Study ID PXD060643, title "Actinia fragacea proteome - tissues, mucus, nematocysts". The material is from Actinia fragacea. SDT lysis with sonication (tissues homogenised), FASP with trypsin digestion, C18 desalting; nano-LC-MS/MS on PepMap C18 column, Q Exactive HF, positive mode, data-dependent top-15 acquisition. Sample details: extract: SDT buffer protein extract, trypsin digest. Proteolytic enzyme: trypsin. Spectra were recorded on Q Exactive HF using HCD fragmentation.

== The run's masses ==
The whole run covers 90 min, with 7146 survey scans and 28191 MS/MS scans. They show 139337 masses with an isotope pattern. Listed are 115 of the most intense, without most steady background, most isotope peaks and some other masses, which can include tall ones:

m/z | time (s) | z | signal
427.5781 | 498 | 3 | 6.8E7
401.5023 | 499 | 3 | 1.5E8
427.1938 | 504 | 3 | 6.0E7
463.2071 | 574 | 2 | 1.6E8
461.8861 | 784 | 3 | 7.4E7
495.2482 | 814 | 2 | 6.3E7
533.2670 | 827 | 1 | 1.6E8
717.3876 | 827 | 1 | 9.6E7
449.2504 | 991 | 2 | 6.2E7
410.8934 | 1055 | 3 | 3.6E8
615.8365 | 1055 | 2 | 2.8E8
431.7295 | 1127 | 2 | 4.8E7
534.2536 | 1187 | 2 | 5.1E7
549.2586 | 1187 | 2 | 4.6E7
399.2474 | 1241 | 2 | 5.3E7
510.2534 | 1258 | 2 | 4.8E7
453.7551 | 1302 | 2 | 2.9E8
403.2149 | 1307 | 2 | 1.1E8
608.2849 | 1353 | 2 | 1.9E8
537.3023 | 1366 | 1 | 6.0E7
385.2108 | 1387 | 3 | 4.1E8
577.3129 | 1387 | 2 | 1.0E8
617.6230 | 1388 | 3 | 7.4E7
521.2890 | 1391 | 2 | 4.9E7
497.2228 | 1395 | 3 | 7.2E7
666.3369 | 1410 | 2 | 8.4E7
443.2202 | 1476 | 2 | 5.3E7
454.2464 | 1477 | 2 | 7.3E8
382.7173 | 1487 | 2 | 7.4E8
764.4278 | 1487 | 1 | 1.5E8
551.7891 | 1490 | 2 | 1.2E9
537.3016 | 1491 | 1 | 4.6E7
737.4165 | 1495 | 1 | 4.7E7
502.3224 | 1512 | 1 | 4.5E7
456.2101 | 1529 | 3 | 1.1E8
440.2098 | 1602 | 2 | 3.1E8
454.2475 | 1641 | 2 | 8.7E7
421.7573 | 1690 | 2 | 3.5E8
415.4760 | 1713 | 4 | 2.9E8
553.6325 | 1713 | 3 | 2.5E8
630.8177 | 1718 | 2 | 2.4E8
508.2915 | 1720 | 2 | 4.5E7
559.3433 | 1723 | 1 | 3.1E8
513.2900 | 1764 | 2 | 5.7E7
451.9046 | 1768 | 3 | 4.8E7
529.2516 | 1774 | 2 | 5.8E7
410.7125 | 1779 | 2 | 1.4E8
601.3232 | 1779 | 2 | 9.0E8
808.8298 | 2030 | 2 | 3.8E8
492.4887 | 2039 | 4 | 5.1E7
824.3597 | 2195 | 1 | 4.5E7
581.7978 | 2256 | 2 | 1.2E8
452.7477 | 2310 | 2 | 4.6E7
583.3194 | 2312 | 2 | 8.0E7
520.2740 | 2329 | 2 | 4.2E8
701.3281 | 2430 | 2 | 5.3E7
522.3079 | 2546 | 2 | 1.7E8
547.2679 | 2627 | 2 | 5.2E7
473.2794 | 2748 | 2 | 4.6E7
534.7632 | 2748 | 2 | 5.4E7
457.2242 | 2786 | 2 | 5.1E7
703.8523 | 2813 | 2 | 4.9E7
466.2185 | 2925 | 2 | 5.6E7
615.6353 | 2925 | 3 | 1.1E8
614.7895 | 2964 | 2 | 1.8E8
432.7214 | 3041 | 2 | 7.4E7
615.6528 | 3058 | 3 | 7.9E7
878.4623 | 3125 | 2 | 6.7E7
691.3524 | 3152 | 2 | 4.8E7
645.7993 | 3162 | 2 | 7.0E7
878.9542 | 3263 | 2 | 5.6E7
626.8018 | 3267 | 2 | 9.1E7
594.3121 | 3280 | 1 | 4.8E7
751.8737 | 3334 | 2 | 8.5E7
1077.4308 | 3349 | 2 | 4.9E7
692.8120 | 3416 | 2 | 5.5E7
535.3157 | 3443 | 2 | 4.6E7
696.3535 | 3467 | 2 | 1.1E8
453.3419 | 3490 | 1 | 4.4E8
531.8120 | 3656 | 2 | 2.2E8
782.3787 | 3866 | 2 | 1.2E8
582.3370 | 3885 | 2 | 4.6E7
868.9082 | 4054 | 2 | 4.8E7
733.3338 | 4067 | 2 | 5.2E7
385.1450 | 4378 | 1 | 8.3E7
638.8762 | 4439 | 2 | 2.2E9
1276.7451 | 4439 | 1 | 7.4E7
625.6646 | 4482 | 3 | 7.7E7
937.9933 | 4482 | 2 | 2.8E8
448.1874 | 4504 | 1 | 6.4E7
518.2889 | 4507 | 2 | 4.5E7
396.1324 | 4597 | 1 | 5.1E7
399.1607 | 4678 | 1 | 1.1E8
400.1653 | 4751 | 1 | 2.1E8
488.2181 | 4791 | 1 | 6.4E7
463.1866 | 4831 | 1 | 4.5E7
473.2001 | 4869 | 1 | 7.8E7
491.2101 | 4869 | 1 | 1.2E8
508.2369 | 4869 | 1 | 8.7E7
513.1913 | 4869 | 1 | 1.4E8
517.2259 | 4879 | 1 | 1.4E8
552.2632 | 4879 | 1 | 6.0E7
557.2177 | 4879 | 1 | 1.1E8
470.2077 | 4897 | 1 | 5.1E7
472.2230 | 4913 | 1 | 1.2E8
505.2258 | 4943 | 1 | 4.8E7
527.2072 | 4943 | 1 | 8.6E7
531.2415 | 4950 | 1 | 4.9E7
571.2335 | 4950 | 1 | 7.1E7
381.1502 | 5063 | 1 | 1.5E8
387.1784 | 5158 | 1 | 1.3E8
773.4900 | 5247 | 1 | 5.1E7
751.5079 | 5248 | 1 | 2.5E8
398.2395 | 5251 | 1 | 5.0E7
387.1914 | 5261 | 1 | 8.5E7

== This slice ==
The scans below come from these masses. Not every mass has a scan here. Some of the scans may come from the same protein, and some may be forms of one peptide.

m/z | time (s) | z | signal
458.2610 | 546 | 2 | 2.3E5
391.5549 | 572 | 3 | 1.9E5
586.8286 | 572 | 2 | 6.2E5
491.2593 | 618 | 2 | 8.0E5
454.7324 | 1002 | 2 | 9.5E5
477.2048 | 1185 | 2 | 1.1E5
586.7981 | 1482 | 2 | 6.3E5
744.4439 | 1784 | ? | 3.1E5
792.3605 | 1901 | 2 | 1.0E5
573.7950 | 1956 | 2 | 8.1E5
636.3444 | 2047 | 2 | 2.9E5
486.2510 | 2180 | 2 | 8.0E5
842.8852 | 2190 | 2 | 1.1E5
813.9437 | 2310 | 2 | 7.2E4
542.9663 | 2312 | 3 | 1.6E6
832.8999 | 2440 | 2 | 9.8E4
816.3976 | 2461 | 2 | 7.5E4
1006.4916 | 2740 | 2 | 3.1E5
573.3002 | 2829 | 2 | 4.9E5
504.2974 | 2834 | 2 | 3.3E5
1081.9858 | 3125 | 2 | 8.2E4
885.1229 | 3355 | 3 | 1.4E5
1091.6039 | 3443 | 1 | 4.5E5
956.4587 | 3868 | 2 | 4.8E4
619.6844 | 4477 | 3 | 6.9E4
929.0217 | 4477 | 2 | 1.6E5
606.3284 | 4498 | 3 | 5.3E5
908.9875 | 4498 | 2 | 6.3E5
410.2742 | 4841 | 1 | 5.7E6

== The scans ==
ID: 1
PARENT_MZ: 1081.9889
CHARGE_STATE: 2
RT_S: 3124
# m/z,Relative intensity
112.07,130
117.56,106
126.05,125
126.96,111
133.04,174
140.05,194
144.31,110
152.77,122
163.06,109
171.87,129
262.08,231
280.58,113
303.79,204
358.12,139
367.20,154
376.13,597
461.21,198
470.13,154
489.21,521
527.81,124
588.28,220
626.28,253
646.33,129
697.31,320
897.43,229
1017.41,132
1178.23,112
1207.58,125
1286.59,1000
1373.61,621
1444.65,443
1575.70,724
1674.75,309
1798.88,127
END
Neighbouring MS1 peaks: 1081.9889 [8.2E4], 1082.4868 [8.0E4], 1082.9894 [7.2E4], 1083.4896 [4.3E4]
Peptide matches:
* C[+57.0215]TNLVMASPEYTVASGDYGK | 0.99
Protein: Protocadherin-like protein (LOC116305383, A0A6P8IZC5, Actinia tenebrosa)
Ions assigned: [(367.20, "y3"), (626.28, "y6"), (697.31, "y7"), (897.43, "y9"), (1286.59, "y12"), (1373.61, "y13"), (1444.65, "y14"), (1575.70, "y15"), (1674.75, "y16"), (262.08, "b2"), (376.13, "b3"), (489.21, "b4"), (588.28, "b5"), (358.12, "b3-H2O"), (133.04, "a1"), (461.21, "a4")]

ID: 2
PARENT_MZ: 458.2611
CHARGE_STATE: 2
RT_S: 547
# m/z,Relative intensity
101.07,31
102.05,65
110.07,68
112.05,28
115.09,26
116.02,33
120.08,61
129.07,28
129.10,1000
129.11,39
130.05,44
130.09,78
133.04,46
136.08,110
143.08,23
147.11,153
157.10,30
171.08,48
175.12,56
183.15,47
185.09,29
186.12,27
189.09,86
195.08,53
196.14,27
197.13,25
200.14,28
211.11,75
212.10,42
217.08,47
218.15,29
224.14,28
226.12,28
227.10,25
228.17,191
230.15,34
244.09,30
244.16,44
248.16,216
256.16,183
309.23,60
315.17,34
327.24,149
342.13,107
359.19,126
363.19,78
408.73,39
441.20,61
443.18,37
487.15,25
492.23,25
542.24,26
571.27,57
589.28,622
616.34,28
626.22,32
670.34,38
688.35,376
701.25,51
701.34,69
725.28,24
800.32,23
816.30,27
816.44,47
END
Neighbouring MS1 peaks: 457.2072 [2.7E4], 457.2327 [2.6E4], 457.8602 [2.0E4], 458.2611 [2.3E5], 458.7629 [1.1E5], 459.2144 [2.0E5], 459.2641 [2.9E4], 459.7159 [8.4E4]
Peptide matches:
* VKVPEDTK | 0.99
Protein: Protocadherin-like protein (LOC116305383, A0A6P8IZC5, Actinia tenebrosa)
Ions assigned: [(147.11, "y1"), (248.16, "y2"), (363.19, "y3"), (492.23, "y4"), (589.28, "y5"), (688.35, "y6"), (816.44, "y7"), (408.73, "y7++"), (228.17, "b2"), (327.24, "b3"), (129.10, "y1-H2O"), (130.09, "y1-NH3"), (230.15, "y2-H2O"), (571.27, "y5-H2O"), (670.34, "y6-H2O"), (309.23, "b3-H2O"), (342.13, "internal PED"), (441.20, "internal VPED"), (443.18, "internal PEDT"), (102.05, "Imm-E")]

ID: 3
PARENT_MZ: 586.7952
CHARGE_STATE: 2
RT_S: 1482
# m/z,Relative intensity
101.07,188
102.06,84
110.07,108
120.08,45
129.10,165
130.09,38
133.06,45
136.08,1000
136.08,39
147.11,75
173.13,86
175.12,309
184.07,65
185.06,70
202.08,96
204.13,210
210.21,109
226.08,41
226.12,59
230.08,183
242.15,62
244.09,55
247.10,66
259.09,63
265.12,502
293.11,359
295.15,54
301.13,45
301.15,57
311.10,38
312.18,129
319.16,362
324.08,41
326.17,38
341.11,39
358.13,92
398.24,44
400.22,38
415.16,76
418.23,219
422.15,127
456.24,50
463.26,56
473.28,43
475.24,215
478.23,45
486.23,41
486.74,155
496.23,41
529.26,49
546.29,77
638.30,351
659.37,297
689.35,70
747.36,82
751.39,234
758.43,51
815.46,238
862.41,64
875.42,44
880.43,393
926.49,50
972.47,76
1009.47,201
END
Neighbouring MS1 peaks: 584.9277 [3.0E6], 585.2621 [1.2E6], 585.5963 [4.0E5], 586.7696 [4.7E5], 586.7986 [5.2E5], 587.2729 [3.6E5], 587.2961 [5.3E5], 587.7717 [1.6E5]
Peptide matches:
* NDQGVLQVN[+0.9840]GK | 0.90
Protein: Protocadherin-like protein (LOC116305383, A0A6P8IZC5, Actinia tenebrosa)
Ions assigned: [(147.11, "y1"), (204.13, "y2"), (319.16, "y3"), (418.23, "y4"), (546.29, "y5"), (659.37, "y6"), (758.43, "y7"), (815.46, "y8"), (230.08, "b2"), (358.13, "b3"), (415.16, "b4"), (129.10, "y1-H2O"), (130.09, "y1-NH3"), (301.15, "y3-H2O"), (400.22, "y4-H2O"), (529.26, "y5-NH3"), (926.49, "y9-NH3"), (341.11, "b3-NH3"), (202.08, "a2"), (398.24, "internal QGVL"), (456.24, "internal LQVN[+0.9840]"), (101.07, "Imm-Q")]

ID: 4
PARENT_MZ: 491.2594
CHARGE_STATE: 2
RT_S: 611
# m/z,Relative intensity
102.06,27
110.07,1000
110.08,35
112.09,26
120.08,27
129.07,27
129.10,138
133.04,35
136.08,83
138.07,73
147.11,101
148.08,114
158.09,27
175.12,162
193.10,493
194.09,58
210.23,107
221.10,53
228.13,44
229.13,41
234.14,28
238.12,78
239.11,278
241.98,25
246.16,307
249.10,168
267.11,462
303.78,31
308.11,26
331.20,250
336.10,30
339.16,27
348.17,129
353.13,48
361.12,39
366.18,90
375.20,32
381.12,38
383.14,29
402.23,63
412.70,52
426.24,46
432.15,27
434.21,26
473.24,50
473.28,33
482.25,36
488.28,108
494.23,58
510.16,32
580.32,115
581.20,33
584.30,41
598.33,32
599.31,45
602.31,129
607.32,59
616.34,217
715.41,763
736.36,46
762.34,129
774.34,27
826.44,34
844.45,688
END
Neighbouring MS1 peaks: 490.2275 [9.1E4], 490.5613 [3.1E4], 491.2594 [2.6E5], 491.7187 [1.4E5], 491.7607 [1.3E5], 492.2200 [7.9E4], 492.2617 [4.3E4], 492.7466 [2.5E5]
Peptide matches:
* HEVQIEAR | 0.99
Protein: Protocadherin-like protein (LOC116305383, A0A6P8IZC5, Actinia tenebrosa)
Ions assigned: [(175.12, "y1"), (246.16, "y2"), (375.20, "y3"), (488.28, "y4"), (616.34, "y5"), (715.41, "y6"), (844.45, "y7"), (267.11, "b2"), (366.18, "b3"), (494.23, "b4"), (607.32, "b5"), (736.36, "b6"), (158.09, "y1-NH3"), (229.13, "y2-NH3"), (598.33, "y5-H2O"), (599.31, "y5-NH3"), (826.44, "y7-H2O"), (249.10, "b2-H2O"), (348.17, "b3-H2O"), (239.11, "a2"), (482.25, "p-H2O++"), (228.13, "internal VQ"), (102.06, "Imm-E"), (110.07, "Imm-H"), (112.09, "Imm-R-NH3")]

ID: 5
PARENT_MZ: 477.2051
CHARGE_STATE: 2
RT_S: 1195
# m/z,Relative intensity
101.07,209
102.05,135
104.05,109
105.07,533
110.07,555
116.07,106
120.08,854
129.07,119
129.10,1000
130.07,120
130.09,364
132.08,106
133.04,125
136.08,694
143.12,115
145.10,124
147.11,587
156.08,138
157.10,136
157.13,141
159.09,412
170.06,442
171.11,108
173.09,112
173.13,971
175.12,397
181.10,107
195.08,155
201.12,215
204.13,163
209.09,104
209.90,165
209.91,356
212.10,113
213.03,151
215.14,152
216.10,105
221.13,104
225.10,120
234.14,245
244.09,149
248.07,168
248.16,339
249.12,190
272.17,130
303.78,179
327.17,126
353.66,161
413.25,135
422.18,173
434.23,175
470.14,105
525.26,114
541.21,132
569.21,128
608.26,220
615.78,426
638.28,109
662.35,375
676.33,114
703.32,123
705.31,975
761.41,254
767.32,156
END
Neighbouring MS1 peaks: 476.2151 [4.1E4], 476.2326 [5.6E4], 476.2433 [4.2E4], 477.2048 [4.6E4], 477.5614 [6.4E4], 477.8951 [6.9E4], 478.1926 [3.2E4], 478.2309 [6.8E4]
Peptide matches: no reliable match

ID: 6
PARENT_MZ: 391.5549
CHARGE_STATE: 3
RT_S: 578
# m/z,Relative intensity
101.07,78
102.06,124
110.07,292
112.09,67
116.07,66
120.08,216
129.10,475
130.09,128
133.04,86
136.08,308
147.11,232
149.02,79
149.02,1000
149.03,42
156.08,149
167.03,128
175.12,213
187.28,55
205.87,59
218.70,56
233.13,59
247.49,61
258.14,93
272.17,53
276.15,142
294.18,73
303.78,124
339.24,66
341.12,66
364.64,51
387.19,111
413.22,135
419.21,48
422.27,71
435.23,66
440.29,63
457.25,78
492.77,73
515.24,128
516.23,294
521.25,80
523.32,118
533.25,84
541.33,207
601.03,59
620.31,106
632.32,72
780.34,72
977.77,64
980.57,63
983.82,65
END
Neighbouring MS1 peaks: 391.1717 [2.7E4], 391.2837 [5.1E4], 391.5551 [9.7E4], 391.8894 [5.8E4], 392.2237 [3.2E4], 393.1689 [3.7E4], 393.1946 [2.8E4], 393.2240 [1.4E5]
Peptide matches:
* KPLTTVQEEK | 0.99
Protein: Protocadherin-like protein (LOC116305383, A0A6P8IZC5, Actinia tenebrosa)
Ions assigned: [(147.11, "y1"), (276.15, "y2"), (533.25, "y4"), (632.32, "y5"), (339.24, "b3"), (440.29, "b4"), (541.33, "b5"), (129.10, "y1-H2O"), (130.09, "y1-NH3"), (258.14, "y2-H2O"), (387.19, "y3-H2O"), (515.24, "y4-H2O"), (516.23, "y4-NH3"), (422.27, "b4-H2O"), (523.32, "b5-H2O"), (101.07, "Imm-Q"), (102.06, "Imm-E")]

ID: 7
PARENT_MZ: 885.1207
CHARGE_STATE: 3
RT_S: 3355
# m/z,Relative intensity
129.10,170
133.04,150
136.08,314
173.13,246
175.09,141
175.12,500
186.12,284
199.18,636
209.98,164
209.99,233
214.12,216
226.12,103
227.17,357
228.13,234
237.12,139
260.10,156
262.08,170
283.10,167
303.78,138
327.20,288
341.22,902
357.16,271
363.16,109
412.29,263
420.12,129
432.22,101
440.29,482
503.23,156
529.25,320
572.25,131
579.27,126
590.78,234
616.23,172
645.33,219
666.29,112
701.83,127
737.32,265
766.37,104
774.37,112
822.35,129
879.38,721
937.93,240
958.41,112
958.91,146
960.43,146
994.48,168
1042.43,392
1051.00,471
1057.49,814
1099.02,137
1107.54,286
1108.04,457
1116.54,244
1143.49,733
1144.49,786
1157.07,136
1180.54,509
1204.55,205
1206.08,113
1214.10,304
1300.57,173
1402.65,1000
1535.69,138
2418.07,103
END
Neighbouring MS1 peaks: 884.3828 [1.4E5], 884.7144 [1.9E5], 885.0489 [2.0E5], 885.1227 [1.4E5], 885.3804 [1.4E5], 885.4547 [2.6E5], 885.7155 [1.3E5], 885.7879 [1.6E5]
Peptide matches:
* IINVININDNKPTFPGEEGGQIDR | 0.90
Protein: Protocadherin-like protein (LOC116305383, A0A6P8IZC5, Actinia tenebrosa)
Ions assigned: [(175.12, "y1"), (645.33, "y6"), (774.37, "y7"), (960.43, "y9"), (1057.49, "y10"), (529.25, "y10++"), (1204.55, "y11"), (1402.65, "y13"), (701.83, "y13++"), (1051.00, "y19++"), (1107.54, "y20++"), (1157.07, "y21++"), (1214.10, "y22++"), (227.17, "b2"), (341.22, "b3"), (440.29, "b4"), (1099.02, "y20-NH3++"), (199.18, "a2"), (412.29, "a4"), (186.12, "internal NV-CO"), (214.12, "internal NV"), (228.13, "internal IN"), (327.20, "internal INV"), (1108.04, "y20++ isotope")]

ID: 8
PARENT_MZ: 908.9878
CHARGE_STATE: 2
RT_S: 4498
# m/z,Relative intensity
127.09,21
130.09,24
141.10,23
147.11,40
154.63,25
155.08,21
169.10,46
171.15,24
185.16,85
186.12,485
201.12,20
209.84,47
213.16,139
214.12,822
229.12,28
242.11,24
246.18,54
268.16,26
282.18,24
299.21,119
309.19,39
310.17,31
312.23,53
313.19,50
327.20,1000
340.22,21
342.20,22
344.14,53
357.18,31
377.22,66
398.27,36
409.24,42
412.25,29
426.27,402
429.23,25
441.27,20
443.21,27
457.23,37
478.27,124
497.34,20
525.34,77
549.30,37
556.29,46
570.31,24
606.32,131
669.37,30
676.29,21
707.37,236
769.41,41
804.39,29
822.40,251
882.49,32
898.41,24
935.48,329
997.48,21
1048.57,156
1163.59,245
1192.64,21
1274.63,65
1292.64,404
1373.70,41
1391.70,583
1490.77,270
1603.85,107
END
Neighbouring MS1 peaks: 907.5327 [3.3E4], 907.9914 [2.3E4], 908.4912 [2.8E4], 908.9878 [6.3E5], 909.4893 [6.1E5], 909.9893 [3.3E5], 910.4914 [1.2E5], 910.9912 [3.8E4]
Peptide matches:
* NVLVVEDIIDTGATMVK | 0.99
Protein: Hypoxanthine phosphoribosyltransferase (LOC116301733, A0A6P8IJT1, Actinia tenebrosa)
Ions assigned: [(147.11, "y1"), (246.18, "y2"), (377.22, "y3"), (478.27, "y4"), (549.30, "y5"), (606.32, "y6"), (707.37, "y7"), (822.40, "y8"), (935.48, "y9"), (1048.57, "y10"), (1163.59, "y11"), (1292.64, "y12"), (1391.70, "y13"), (1490.77, "y14"), (1603.85, "y15"), (214.12, "b2"), (327.20, "b3"), (426.27, "b4"), (525.34, "b5"), (769.41, "b7"), (882.49, "b8"), (130.09, "y1-NH3"), (804.39, "y8-H2O"), (1274.63, "y12-H2O"), (1373.70, "y13-H2O"), (309.19, "b3-H2O"), (310.17, "b3-NH3"), (409.24, "b4-NH3"), (186.12, "a2"), (299.21, "a3"), (398.27, "a4"), (497.34, "a5"), (185.16, "internal VL-CO"), (201.12, "internal VE-CO"), (213.16, "internal VL"), (229.12, "internal VE"), (312.23, "internal VLV"), (342.20, "internal DII"), (344.14, "internal VED"), (441.27, "internal LVVE"), (443.21, "internal VVED"), (457.23, "internal VEDI")]

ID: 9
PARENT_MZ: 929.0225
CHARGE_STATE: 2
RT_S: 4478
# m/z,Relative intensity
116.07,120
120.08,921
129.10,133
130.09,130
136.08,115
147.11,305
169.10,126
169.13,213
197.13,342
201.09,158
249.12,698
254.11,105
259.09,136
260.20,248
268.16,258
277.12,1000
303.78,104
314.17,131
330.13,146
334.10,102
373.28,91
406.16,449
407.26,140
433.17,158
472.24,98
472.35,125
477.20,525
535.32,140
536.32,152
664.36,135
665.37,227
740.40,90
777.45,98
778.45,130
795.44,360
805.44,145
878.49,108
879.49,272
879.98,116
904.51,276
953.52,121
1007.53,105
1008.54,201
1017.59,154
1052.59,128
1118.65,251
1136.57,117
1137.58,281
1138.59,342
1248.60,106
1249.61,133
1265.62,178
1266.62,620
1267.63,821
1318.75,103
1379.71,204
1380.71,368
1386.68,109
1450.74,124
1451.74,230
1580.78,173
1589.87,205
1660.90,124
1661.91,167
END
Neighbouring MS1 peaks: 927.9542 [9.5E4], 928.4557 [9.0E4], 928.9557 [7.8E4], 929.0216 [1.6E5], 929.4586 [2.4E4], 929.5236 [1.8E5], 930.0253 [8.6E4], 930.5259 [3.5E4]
Peptide matches:
* VPAPSSSLTIVSMDVLLK | 0.99
Protein: Protocadherin-like protein (LOC116305383, A0A6P8IZC5, Actinia tenebrosa)
Ions assigned: [(147.11, "y1"), (260.20, "y2"), (373.28, "y3"), (472.35, "y4"), (805.44, "y7"), (904.51, "y8"), (1017.59, "y9"), (1118.65, "y10"), (1318.75, "y12"), (1589.87, "y15"), (795.44, "y15++"), (1660.90, "y16"), (879.49, "y17++"), (197.13, "b2"), (268.16, "b3"), (953.52, "b10"), (1052.59, "b11"), (129.10, "y1-H2O"), (130.09, "y1-NH3"), (169.13, "a2"), (334.10, "internal SMD"), (433.17, "internal VSMD"), (472.24, "internal PSSSL"), (1661.91, "y16 isotope")]
Probably mixed in: FEEAIEEETLEQFLK (2+, m/z 927.95): b2 277.12, b3 406.16, y3 407.26, b4 477.20, y4 535.32, y5 664.36, y6 777.45, y7 878.49, y8 1007.53, y9 1136.57, y10 1265.62

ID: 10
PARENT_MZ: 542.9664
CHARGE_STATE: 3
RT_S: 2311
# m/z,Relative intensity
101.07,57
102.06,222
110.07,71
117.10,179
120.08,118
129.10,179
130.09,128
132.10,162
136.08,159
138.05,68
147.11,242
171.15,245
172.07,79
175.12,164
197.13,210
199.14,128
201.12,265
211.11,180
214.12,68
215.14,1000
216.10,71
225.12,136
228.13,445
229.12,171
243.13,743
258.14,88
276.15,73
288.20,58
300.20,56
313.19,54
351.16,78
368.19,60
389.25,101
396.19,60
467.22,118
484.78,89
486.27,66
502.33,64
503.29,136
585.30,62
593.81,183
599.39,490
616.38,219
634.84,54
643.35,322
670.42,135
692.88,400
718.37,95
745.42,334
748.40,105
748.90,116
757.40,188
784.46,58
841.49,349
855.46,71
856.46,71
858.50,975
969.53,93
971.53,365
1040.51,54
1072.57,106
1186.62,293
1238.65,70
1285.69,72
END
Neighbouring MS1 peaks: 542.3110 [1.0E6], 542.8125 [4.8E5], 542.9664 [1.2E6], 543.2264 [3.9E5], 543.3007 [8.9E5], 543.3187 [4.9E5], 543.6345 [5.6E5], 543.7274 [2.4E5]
Peptide matches:
* IEVVNTPRPPTFEK | 0.99
Protein: Protocadherin-like protein (LOC116305383, A0A6P8IZC5, Actinia tenebrosa)
Ions assigned: [(147.11, "y1"), (276.15, "y2"), (718.37, "y6"), (971.53, "y8"), (486.27, "y8++"), (1072.57, "y9"), (1186.62, "y10"), (593.81, "y10++"), (1285.69, "y11"), (643.35, "y11++"), (692.88, "y12++"), (757.40, "y13++"), (243.13, "b2"), (129.10, "y1-H2O"), (130.09, "y1-NH3"), (258.14, "y2-H2O"), (856.46, "y7-H2O"), (585.30, "y10-NH3++"), (634.84, "y11-NH3++"), (748.40, "y13-H2O++"), (748.90, "y13-NH3++"), (225.12, "b2-H2O"), (215.14, "a2"), (171.15, "internal VV-CO"), (199.14, "internal VV"), (201.12, "internal EV-CO"), (211.11, "internal EV-H2O"), (214.12, "internal VN"), (216.10, "internal NT"), (229.12, "internal EV"), (313.19, "internal VVN"), (102.06, "Imm-E"), (120.08, "Imm-F")]
Probably mixed in: ELGNAPLTIR (2+, m/z 542.31): y1 175.12, y2 288.20, y3 389.25, y4 502.33, y5 599.39, y6 670.42, y7 784.46, y8 841.49

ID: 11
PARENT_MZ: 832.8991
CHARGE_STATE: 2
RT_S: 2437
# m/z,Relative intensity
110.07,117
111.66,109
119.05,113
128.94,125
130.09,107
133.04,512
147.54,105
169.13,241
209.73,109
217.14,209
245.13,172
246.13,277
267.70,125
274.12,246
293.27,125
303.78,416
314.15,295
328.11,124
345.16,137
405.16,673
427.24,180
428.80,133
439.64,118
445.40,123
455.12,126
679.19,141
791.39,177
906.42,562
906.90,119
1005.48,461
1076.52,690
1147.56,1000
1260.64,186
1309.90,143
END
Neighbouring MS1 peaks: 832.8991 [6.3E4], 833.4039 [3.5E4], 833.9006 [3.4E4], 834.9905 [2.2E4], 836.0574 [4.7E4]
Peptide matches:
* LMC[+57.0215]IAAVDSNSQEVK | 0.99
Protein: Protocadherin-like protein (LOC116305383, A0A6P8IZC5, Actinia tenebrosa)
Ions assigned: [(791.39, "y7"), (906.42, "y8"), (1005.48, "y9"), (1076.52, "y10"), (1147.56, "y11"), (1260.64, "y12"), (245.13, "b2"), (405.16, "b3"), (130.09, "y1-NH3"), (217.14, "a2"), (246.13, "internal C[+57.0215]I-CO"), (274.12, "internal C[+57.0215]I"), (345.16, "internal C[+57.0215]IA"), (133.04, "Imm-C(cam)")]

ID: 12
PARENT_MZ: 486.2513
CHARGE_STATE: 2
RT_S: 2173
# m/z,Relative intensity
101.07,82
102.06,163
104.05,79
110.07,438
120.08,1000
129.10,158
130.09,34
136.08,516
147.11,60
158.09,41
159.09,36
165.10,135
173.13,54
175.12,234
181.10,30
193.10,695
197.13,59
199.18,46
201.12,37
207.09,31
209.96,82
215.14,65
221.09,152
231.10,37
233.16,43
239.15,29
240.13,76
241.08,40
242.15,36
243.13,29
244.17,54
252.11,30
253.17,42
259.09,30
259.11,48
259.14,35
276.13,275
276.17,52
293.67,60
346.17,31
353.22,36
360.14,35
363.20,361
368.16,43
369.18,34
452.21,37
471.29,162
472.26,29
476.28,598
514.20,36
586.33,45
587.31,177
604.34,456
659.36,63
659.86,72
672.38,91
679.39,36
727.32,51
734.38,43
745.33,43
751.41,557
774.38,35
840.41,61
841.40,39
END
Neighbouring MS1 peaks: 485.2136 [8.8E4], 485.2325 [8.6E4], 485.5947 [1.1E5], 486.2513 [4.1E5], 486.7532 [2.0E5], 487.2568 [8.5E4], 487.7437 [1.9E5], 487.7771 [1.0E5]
Peptide matches:
* GYFQISTR | 0.99
Protein: Protocadherin-like protein (LOC116305383, A0A6P8IZC5, Actinia tenebrosa)
Ions assigned: [(175.12, "y1"), (276.17, "y2"), (363.20, "y3"), (476.28, "y4"), (604.34, "y5"), (751.41, "y6"), (221.09, "b2"), (368.16, "b3"), (158.09, "y1-NH3"), (259.14, "y2-NH3"), (346.17, "y3-NH3"), (586.33, "y5-H2O"), (587.31, "y5-NH3"), (293.67, "y5-H2O++"), (734.38, "y6-NH3"), (193.10, "a2"), (173.13, "internal IS-CO"), (201.12, "internal IS"), (242.15, "internal QI"), (276.13, "internal FQ"), (101.07, "Imm-Q"), (120.08, "Imm-F"), (136.08, "Imm-Y")]

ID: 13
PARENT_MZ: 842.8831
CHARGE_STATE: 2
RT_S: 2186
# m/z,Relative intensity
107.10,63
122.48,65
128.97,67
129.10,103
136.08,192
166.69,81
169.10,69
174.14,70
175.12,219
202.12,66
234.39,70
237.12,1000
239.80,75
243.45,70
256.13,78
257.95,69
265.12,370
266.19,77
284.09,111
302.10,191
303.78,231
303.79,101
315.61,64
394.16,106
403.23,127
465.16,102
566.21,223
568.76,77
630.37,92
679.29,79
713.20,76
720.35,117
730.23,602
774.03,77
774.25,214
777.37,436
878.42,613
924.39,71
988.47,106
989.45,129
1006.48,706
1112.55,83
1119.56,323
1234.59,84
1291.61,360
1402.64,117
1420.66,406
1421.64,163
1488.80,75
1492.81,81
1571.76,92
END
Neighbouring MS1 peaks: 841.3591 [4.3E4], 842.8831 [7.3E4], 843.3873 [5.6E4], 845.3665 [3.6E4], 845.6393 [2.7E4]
Peptide matches:
* TYEGDIQTGSTELDR | 0.99
Protein: Protocadherin-like protein (LOC116305383, A0A6P8IZC5, Actinia tenebrosa)
Ions assigned: [(175.12, "y1"), (403.23, "y3"), (720.35, "y6"), (777.37, "y7"), (878.42, "y8"), (1006.48, "y9"), (1119.56, "y10"), (1234.59, "y11"), (1291.61, "y12"), (1420.66, "y13"), (265.12, "b2"), (394.16, "b3"), (566.21, "b5"), (679.29, "b6"), (988.47, "y9-H2O"), (989.45, "y9-NH3"), (1402.64, "y13-H2O"), (237.12, "a2"), (284.09, "internal EGD-H2O"), (302.10, "internal EGD"), (465.16, "internal YEGD"), (136.08, "Imm-Y")]

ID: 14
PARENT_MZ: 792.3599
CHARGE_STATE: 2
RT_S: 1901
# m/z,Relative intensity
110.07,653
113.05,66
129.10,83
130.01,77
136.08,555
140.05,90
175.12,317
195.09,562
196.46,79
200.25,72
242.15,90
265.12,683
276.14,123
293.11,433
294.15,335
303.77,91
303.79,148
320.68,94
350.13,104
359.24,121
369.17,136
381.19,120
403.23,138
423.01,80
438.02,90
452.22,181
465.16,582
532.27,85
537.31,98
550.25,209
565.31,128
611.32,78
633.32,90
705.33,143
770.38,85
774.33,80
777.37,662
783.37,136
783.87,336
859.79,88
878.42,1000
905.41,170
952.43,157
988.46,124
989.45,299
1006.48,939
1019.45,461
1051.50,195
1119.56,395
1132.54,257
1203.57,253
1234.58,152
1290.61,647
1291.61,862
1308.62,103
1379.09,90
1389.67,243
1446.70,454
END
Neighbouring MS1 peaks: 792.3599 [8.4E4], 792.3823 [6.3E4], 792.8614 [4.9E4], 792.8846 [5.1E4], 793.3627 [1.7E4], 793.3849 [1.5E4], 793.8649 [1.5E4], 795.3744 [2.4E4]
Relative to scan 13, this peptide measures about 101.05 Da lighter. The peaks in common include scan 13's y1, y3, y7, y8, y9, y10, y11 and y12. Shifted by that mass: scan 13's b3 to 293.11 (b2 here), b5 to 465.16 (b4 here).
Peptide matches:
* YEGDIQTGSTELDR | 0.99
Protein: Protocadherin-like protein (LOC116305383, A0A6P8IZC5, Actinia tenebrosa)
Ions assigned: [(175.12, "y1"), (403.23, "y3"), (532.27, "y4"), (633.32, "y5"), (777.37, "y7"), (878.42, "y8"), (1006.48, "y9"), (1119.56, "y10"), (1234.58, "y11"), (1291.61, "y12"), (293.11, "b2"), (350.13, "b3"), (465.16, "b4"), (988.46, "y9-H2O"), (989.45, "y9-NH3"), (265.12, "a2"), (242.15, "internal IQ"), (136.08, "Imm-Y")]

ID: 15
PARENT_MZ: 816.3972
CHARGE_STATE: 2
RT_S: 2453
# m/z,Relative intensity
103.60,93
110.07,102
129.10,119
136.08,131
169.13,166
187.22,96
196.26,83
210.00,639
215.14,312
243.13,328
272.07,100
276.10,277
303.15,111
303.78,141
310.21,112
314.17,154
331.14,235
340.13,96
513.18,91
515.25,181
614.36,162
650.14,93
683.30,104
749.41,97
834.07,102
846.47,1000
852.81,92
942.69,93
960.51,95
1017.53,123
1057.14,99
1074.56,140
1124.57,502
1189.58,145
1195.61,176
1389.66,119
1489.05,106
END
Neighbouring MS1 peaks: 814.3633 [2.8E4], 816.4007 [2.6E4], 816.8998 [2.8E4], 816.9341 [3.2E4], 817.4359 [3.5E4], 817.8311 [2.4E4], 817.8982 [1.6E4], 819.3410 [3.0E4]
Peptide matches:
* IEAEDGGNPPLFGSTK | 0.99
Protein: Protocadherin-like protein (LOC116305383, A0A6P8IZC5, Actinia tenebrosa)
Ions assigned: [(749.41, "y7"), (846.47, "y8"), (960.51, "y9"), (1017.53, "y10"), (1074.56, "y11"), (1189.58, "y12"), (1389.66, "y14"), (243.13, "b2"), (314.17, "b3"), (129.10, "y1-H2O"), (215.14, "a2")]

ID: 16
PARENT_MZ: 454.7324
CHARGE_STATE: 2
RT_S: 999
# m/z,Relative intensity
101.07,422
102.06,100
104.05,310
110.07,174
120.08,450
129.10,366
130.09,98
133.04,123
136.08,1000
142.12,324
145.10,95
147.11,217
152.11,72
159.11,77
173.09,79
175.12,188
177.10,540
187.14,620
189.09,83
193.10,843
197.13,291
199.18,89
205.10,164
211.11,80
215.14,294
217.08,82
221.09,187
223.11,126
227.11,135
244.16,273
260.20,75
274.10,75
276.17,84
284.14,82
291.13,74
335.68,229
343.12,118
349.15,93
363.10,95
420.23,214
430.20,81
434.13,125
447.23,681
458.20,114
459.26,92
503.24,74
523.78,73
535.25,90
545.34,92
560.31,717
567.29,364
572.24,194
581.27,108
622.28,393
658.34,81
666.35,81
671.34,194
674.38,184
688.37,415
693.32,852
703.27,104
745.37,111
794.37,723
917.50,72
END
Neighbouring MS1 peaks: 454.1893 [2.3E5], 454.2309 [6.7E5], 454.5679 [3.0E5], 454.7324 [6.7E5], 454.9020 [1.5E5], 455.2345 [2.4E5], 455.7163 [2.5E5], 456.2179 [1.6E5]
Peptide matches:
* GYQLGNTR | 0.98
Protein: Protocadherin-like protein (LOC116305383, A0A6P8IZC5, Actinia tenebrosa)
Ions assigned: [(175.12, "y1"), (276.17, "y2"), (447.23, "y4"), (560.31, "y5"), (688.37, "y6"), (221.09, "b2"), (349.15, "b3"), (430.20, "y4-NH3"), (671.34, "y6-NH3"), (335.68, "y6-H2O++"), (193.10, "a2"), (101.07, "Imm-Q"), (136.08, "Imm-Y")]

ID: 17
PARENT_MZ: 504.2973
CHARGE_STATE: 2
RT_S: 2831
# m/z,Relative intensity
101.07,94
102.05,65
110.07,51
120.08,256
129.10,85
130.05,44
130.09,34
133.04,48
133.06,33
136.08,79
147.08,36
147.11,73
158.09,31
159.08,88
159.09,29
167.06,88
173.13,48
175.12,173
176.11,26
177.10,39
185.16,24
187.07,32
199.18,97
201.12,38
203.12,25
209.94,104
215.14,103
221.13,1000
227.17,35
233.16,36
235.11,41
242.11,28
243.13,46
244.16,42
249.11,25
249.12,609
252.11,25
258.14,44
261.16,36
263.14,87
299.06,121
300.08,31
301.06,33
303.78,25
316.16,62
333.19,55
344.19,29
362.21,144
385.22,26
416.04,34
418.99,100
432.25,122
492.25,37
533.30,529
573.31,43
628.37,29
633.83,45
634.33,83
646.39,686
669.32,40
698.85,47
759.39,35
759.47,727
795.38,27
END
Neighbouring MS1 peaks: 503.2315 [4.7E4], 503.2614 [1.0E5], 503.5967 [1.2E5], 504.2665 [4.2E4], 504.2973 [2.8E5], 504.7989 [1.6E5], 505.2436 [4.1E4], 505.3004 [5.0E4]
Peptide matches:
* TFLLTVSAR | 0.99
Protein: Protocadherin-like protein (LOC116305383, A0A6P8IZC5, Actinia tenebrosa)
Ions assigned: [(175.12, "y1"), (333.19, "y3"), (432.25, "y4"), (533.30, "y5"), (646.39, "y6"), (759.47, "y7"), (249.12, "b2"), (362.21, "b3"), (158.09, "y1-NH3"), (316.16, "y3-NH3"), (628.37, "y6-H2O"), (344.19, "b3-H2O"), (221.13, "a2"), (159.08, "internal SA"), (173.13, "internal TV-CO"), (199.18, "internal LL-CO"), (201.12, "internal TV"), (215.14, "internal LT"), (227.17, "internal LL"), (233.16, "internal FL-CO"), (258.14, "internal VSA"), (261.16, "internal FL"), (120.08, "Imm-F")]

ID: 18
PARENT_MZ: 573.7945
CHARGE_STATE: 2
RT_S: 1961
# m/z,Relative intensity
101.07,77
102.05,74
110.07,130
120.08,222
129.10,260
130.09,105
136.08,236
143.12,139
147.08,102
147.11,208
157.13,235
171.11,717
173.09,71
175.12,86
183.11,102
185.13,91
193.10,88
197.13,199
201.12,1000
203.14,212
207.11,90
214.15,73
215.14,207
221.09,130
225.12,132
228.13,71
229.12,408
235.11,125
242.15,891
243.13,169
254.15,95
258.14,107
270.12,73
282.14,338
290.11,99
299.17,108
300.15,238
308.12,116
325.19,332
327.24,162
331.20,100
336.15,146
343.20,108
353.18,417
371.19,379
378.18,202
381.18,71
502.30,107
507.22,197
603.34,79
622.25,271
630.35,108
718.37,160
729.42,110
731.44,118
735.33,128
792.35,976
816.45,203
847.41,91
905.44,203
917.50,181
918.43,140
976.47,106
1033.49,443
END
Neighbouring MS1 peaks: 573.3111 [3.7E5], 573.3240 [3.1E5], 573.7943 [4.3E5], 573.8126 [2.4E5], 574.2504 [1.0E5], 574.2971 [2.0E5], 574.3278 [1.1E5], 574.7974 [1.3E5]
Peptide matches:
* IGAIGIDEC[+57.0215]AK | 0.99
Protein: Protocadherin-like protein (LOC116305383, A0A6P8IZC5, Actinia tenebrosa)
Ions assigned: [(147.11, "y1"), (378.18, "y3"), (507.22, "y4"), (622.25, "y5"), (735.33, "y6"), (792.35, "y7"), (905.44, "y8"), (976.47, "y9"), (1033.49, "y10"), (171.11, "b2"), (242.15, "b3"), (129.10, "y1-H2O"), (130.09, "y1-NH3"), (201.12, "y2-NH3"), (143.12, "a2"), (214.15, "a3"), (157.13, "internal AI-CO"), (185.13, "internal AI"), (229.12, "internal ID"), (299.17, "internal GAIG"), (102.05, "Imm-E")]

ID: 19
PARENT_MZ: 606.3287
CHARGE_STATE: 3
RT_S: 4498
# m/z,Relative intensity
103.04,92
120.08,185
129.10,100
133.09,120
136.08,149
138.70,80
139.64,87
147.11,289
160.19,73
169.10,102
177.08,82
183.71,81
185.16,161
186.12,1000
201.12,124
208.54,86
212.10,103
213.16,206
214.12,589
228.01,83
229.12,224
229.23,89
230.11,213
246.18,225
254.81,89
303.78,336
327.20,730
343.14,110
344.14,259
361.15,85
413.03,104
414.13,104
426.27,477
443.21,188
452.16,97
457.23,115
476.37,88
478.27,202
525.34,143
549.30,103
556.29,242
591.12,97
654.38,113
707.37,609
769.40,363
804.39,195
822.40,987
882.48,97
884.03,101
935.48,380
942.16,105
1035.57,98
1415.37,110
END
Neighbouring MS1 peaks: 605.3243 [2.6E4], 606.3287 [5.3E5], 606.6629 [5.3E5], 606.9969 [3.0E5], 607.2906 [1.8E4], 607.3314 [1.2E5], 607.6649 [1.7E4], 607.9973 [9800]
Same neutral mass as scan 8, in a different charge state and at about the same time. The peaks in common include scan 8's b8, y1, y2, y4, y5, y7, y8 and y9.
Peptide matches:
* NVLVVEDIIDTGATMVK | 0.99
Protein: Hypoxanthine phosphoribosyltransferase (LOC116301733, A0A6P8IJT1, Actinia tenebrosa)
Ions assigned: [(147.11, "y1"), (246.18, "y2"), (478.27, "y4"), (549.30, "y5"), (707.37, "y7"), (822.40, "y8"), (935.48, "y9"), (214.12, "b2"), (327.20, "b3"), (426.27, "b4"), (525.34, "b5"), (654.38, "b6"), (769.40, "b7"), (882.48, "b8"), (129.10, "y1-H2O"), (804.39, "y8-H2O"), (186.12, "a2"), (185.16, "internal VL-CO"), (201.12, "internal VE-CO"), (212.10, "internal TGA-H2O"), (213.16, "internal VL"), (229.12, "internal VE"), (230.11, "internal TGA"), (344.14, "internal VED"), (361.15, "internal GATM"), (443.21, "internal VVED"), (457.23, "internal VEDI")]

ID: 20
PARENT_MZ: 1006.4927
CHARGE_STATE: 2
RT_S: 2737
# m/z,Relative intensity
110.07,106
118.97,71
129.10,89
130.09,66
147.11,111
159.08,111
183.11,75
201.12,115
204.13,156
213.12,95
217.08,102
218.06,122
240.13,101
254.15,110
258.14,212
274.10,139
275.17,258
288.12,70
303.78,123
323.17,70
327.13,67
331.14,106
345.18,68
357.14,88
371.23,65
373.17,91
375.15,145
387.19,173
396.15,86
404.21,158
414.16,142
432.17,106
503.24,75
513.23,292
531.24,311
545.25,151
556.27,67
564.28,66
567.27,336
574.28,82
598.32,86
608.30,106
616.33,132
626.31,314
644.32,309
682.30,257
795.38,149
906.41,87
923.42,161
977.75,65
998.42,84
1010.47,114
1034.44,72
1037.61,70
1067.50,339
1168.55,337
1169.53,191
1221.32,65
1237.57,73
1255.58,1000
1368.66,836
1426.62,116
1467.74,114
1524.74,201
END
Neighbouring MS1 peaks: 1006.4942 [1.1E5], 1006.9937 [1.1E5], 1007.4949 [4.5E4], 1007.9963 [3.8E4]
Peptide matches:
* ISADTGVISTGSQIDYEAGK | 0.99
Protein: Protocadherin-like protein (LOC116305383, A0A6P8IZC5, Actinia tenebrosa)
Ions assigned: [(147.11, "y1"), (204.13, "y2"), (275.17, "y3"), (404.21, "y4"), (567.27, "y5"), (682.30, "y6"), (795.38, "y7"), (1010.47, "y9"), (1067.50, "y10"), (1168.55, "y11"), (1255.58, "y12"), (1368.66, "y13"), (1467.74, "y14"), (1524.74, "y15"), (201.12, "b2"), (387.19, "b4"), (545.25, "b6"), (644.32, "b7"), (129.10, "y1-H2O"), (130.09, "y1-NH3"), (258.14, "y3-NH3"), (906.41, "y8-NH3"), (1237.57, "y12-H2O"), (183.11, "b2-H2O"), (254.15, "b3-H2O"), (626.31, "b7-H2O"), (616.33, "a7"), (159.08, "internal SA"), (217.08, "internal DT"), (274.10, "internal SAD"), (288.12, "internal ADT"), (371.23, "internal TGVI"), (373.17, "internal DTGV"), (375.15, "internal SADT")]

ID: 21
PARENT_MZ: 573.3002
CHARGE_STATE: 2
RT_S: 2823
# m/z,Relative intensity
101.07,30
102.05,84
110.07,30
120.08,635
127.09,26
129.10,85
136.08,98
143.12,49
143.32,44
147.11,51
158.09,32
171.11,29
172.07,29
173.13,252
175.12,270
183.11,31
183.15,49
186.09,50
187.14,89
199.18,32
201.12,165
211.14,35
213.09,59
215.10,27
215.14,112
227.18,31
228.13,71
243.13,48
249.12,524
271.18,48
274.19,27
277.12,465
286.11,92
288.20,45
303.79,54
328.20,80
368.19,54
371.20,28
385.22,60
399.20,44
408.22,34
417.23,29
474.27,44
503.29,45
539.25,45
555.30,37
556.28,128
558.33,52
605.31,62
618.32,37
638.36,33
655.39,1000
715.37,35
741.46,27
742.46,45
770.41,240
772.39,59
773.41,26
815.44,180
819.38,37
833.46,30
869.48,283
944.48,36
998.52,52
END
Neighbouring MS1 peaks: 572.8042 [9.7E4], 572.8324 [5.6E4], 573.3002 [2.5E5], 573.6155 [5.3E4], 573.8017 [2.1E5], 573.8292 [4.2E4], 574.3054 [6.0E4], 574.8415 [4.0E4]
Peptide matches:
* FEVDPNGVLR | 0.99
Protein: Protocadherin-like protein (LOC116305383, A0A6P8IZC5, Actinia tenebrosa)
Ions assigned: [(175.12, "y1"), (288.20, "y2"), (558.33, "y5"), (655.39, "y6"), (328.20, "y6++"), (770.41, "y7"), (869.48, "y8"), (998.52, "y9"), (277.12, "b2"), (158.09, "y1-NH3"), (271.18, "y2-NH3"), (638.36, "y6-NH3"), (249.12, "a2"), (172.07, "internal NG"), (213.09, "internal DP"), (215.10, "internal VD"), (368.19, "internal PNGV"), (102.05, "Imm-E"), (120.08, "Imm-F")]

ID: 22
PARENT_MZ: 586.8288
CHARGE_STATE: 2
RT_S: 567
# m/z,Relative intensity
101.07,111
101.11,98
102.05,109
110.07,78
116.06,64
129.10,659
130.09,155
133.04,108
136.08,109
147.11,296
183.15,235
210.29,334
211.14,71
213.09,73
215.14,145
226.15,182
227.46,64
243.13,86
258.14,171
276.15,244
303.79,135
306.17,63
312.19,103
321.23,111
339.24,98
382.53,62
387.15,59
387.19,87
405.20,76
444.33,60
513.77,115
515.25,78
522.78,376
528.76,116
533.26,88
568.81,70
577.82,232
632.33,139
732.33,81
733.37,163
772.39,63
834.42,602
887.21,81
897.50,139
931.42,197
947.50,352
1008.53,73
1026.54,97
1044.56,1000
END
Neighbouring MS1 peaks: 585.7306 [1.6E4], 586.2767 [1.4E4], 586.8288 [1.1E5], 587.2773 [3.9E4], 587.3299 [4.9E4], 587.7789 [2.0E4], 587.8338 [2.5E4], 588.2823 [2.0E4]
Same neutral mass as scan 6, in a different charge state and at about the same time. The peaks in common include that scan's b3, y1, y2, y4 and y5.
Peptide matches:
* KPLTTVQEEK | 0.99
Protein: Protocadherin-like protein (LOC116305383, A0A6P8IZC5, Actinia tenebrosa)
Ions assigned: [(147.11, "y1"), (276.15, "y2"), (405.20, "y3"), (533.26, "y4"), (632.33, "y5"), (733.37, "y6"), (834.42, "y7"), (947.50, "y8"), (1044.56, "y9"), (522.78, "y9++"), (226.15, "b2"), (339.24, "b3"), (897.50, "b8"), (1026.54, "b9"), (513.77, "b9++"), (129.10, "y1-H2O"), (130.09, "y1-NH3"), (258.14, "y2-H2O"), (387.19, "y3-H2O"), (515.25, "y4-H2O"), (321.23, "b3-H2O"), (312.19, "b6-NH3++"), (1008.53, "b9-H2O"), (101.11, "a1"), (577.82, "p-H2O++"), (183.15, "internal PL-CO"), (211.14, "internal PL"), (215.14, "internal LT"), (387.15, "internal QEE"), (101.07, "Imm-Q"), (102.05, "Imm-E")]

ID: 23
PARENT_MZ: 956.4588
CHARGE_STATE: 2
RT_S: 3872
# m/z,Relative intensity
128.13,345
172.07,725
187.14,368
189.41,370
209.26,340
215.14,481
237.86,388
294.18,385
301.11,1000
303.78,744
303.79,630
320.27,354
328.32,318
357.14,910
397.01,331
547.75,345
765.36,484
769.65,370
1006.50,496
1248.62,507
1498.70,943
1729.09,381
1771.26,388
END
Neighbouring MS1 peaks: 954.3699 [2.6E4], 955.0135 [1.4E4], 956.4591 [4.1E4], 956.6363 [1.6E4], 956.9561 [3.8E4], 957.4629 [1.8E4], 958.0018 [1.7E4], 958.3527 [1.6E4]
Peptide matches:
* NGELSYEILQSVETDSK | 0.90
Protein: Protocadherin-like protein (LOC116305383, A0A6P8IZC5, Actinia tenebrosa)
Ions assigned: [(765.36, "y7"), (1006.50, "y9"), (1248.62, "y11"), (1498.70, "y13"), (172.07, "b2"), (301.11, "b3")]

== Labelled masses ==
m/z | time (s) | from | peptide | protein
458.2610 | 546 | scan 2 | VKVPEDTK | Protocadherin-like protein (A0A6P8IZC5)
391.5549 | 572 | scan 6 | KPLTTVQEEK | Protocadherin-like protein (A0A6P8IZC5)
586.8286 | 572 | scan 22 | KPLTTVQEEK | Protocadherin-like protein (A0A6P8IZC5)
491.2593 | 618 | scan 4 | HEVQIEAR | Protocadherin-like protein (A0A6P8IZC5)
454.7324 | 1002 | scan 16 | GYQLGNTR | Protocadherin-like protein (A0A6P8IZC5)
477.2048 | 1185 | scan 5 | no label | -
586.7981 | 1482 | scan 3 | NDQGVLQVN[+0.9840]GK | Protocadherin-like protein (A0A6P8IZC5)
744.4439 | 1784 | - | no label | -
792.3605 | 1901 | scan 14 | YEGDIQTGSTELDR | Protocadherin-like protein (A0A6P8IZC5)
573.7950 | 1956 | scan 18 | IGAIGIDEC[+57.0215]AK | Protocadherin-like protein (A0A6P8IZC5)
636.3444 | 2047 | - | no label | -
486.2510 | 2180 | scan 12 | GYFQISTR | Protocadherin-like protein (A0A6P8IZC5)
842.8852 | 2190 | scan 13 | TYEGDIQTGSTELDR | Protocadherin-like protein (A0A6P8IZC5)
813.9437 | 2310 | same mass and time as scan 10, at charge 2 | IEVVNTPRPPTFEK | Protocadherin-like protein (A0A6P8IZC5)
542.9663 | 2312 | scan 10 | IEVVNTPRPPTFEK | Protocadherin-like protein (A0A6P8IZC5)
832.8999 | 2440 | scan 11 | LMC[+57.0215]IAAVDSNSQEVK | Protocadherin-like protein (A0A6P8IZC5)
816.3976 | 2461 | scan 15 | IEAEDGGNPPLFGSTK | Protocadherin-like protein (A0A6P8IZC5)
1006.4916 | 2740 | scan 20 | ISADTGVISTGSQIDYEAGK | Protocadherin-like protein (A0A6P8IZC5)
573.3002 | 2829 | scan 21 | FEVDPNGVLR | Protocadherin-like protein (A0A6P8IZC5)
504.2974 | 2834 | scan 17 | TFLLTVSAR | Protocadherin-like protein (A0A6P8IZC5)
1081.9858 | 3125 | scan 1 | C[+57.0215]TNLVMASPEYTVASGDYGK | Protocadherin-like protein (A0A6P8IZC5)
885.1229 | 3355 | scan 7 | IINVININDNKPTFPGEEGGQIDR | Protocadherin-like protein (A0A6P8IZC5)
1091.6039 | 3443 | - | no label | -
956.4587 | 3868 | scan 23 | NGELSYEILQSVETDSK | Protocadherin-like protein (A0A6P8IZC5)
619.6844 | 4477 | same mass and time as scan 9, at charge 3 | VPAPSSSLTIVSMDVLLK | Protocadherin-like protein (A0A6P8IZC5)
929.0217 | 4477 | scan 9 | VPAPSSSLTIVSMDVLLK | Protocadherin-like protein (A0A6P8IZC5)
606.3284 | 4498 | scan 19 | NVLVVEDIIDTGATMVK | Hypoxanthine phosphoribosyltransferase (A0A6P8IJT1)
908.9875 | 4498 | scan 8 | NVLVVEDIIDTGATMVK | Hypoxanthine phosphoribosyltransferase (A0A6P8IJT1)
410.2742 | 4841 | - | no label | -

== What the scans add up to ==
- Scans 1, 2, 3, 4, 6, 7, 9, 10, 11, 12, 13, 14, 15, 16, 17, 18, 20, 21, 22 and 23: 19 peptides of Protocadherin-like protein (LOC116305383, A0A6P8IZC5, Actinia tenebrosa). These scans cover residues 217-232, 689-703, 1184-1197, 1325-1341, 1461-1470, 1570-1577, 1589-1612, 1655-1664, 1712-1719, 2408-2416, 2496-2515, 2705-2715, 2797-2804, 2811-2825, 3497-3507, 3515-3552 and 3960-3967 of its 4373 residues.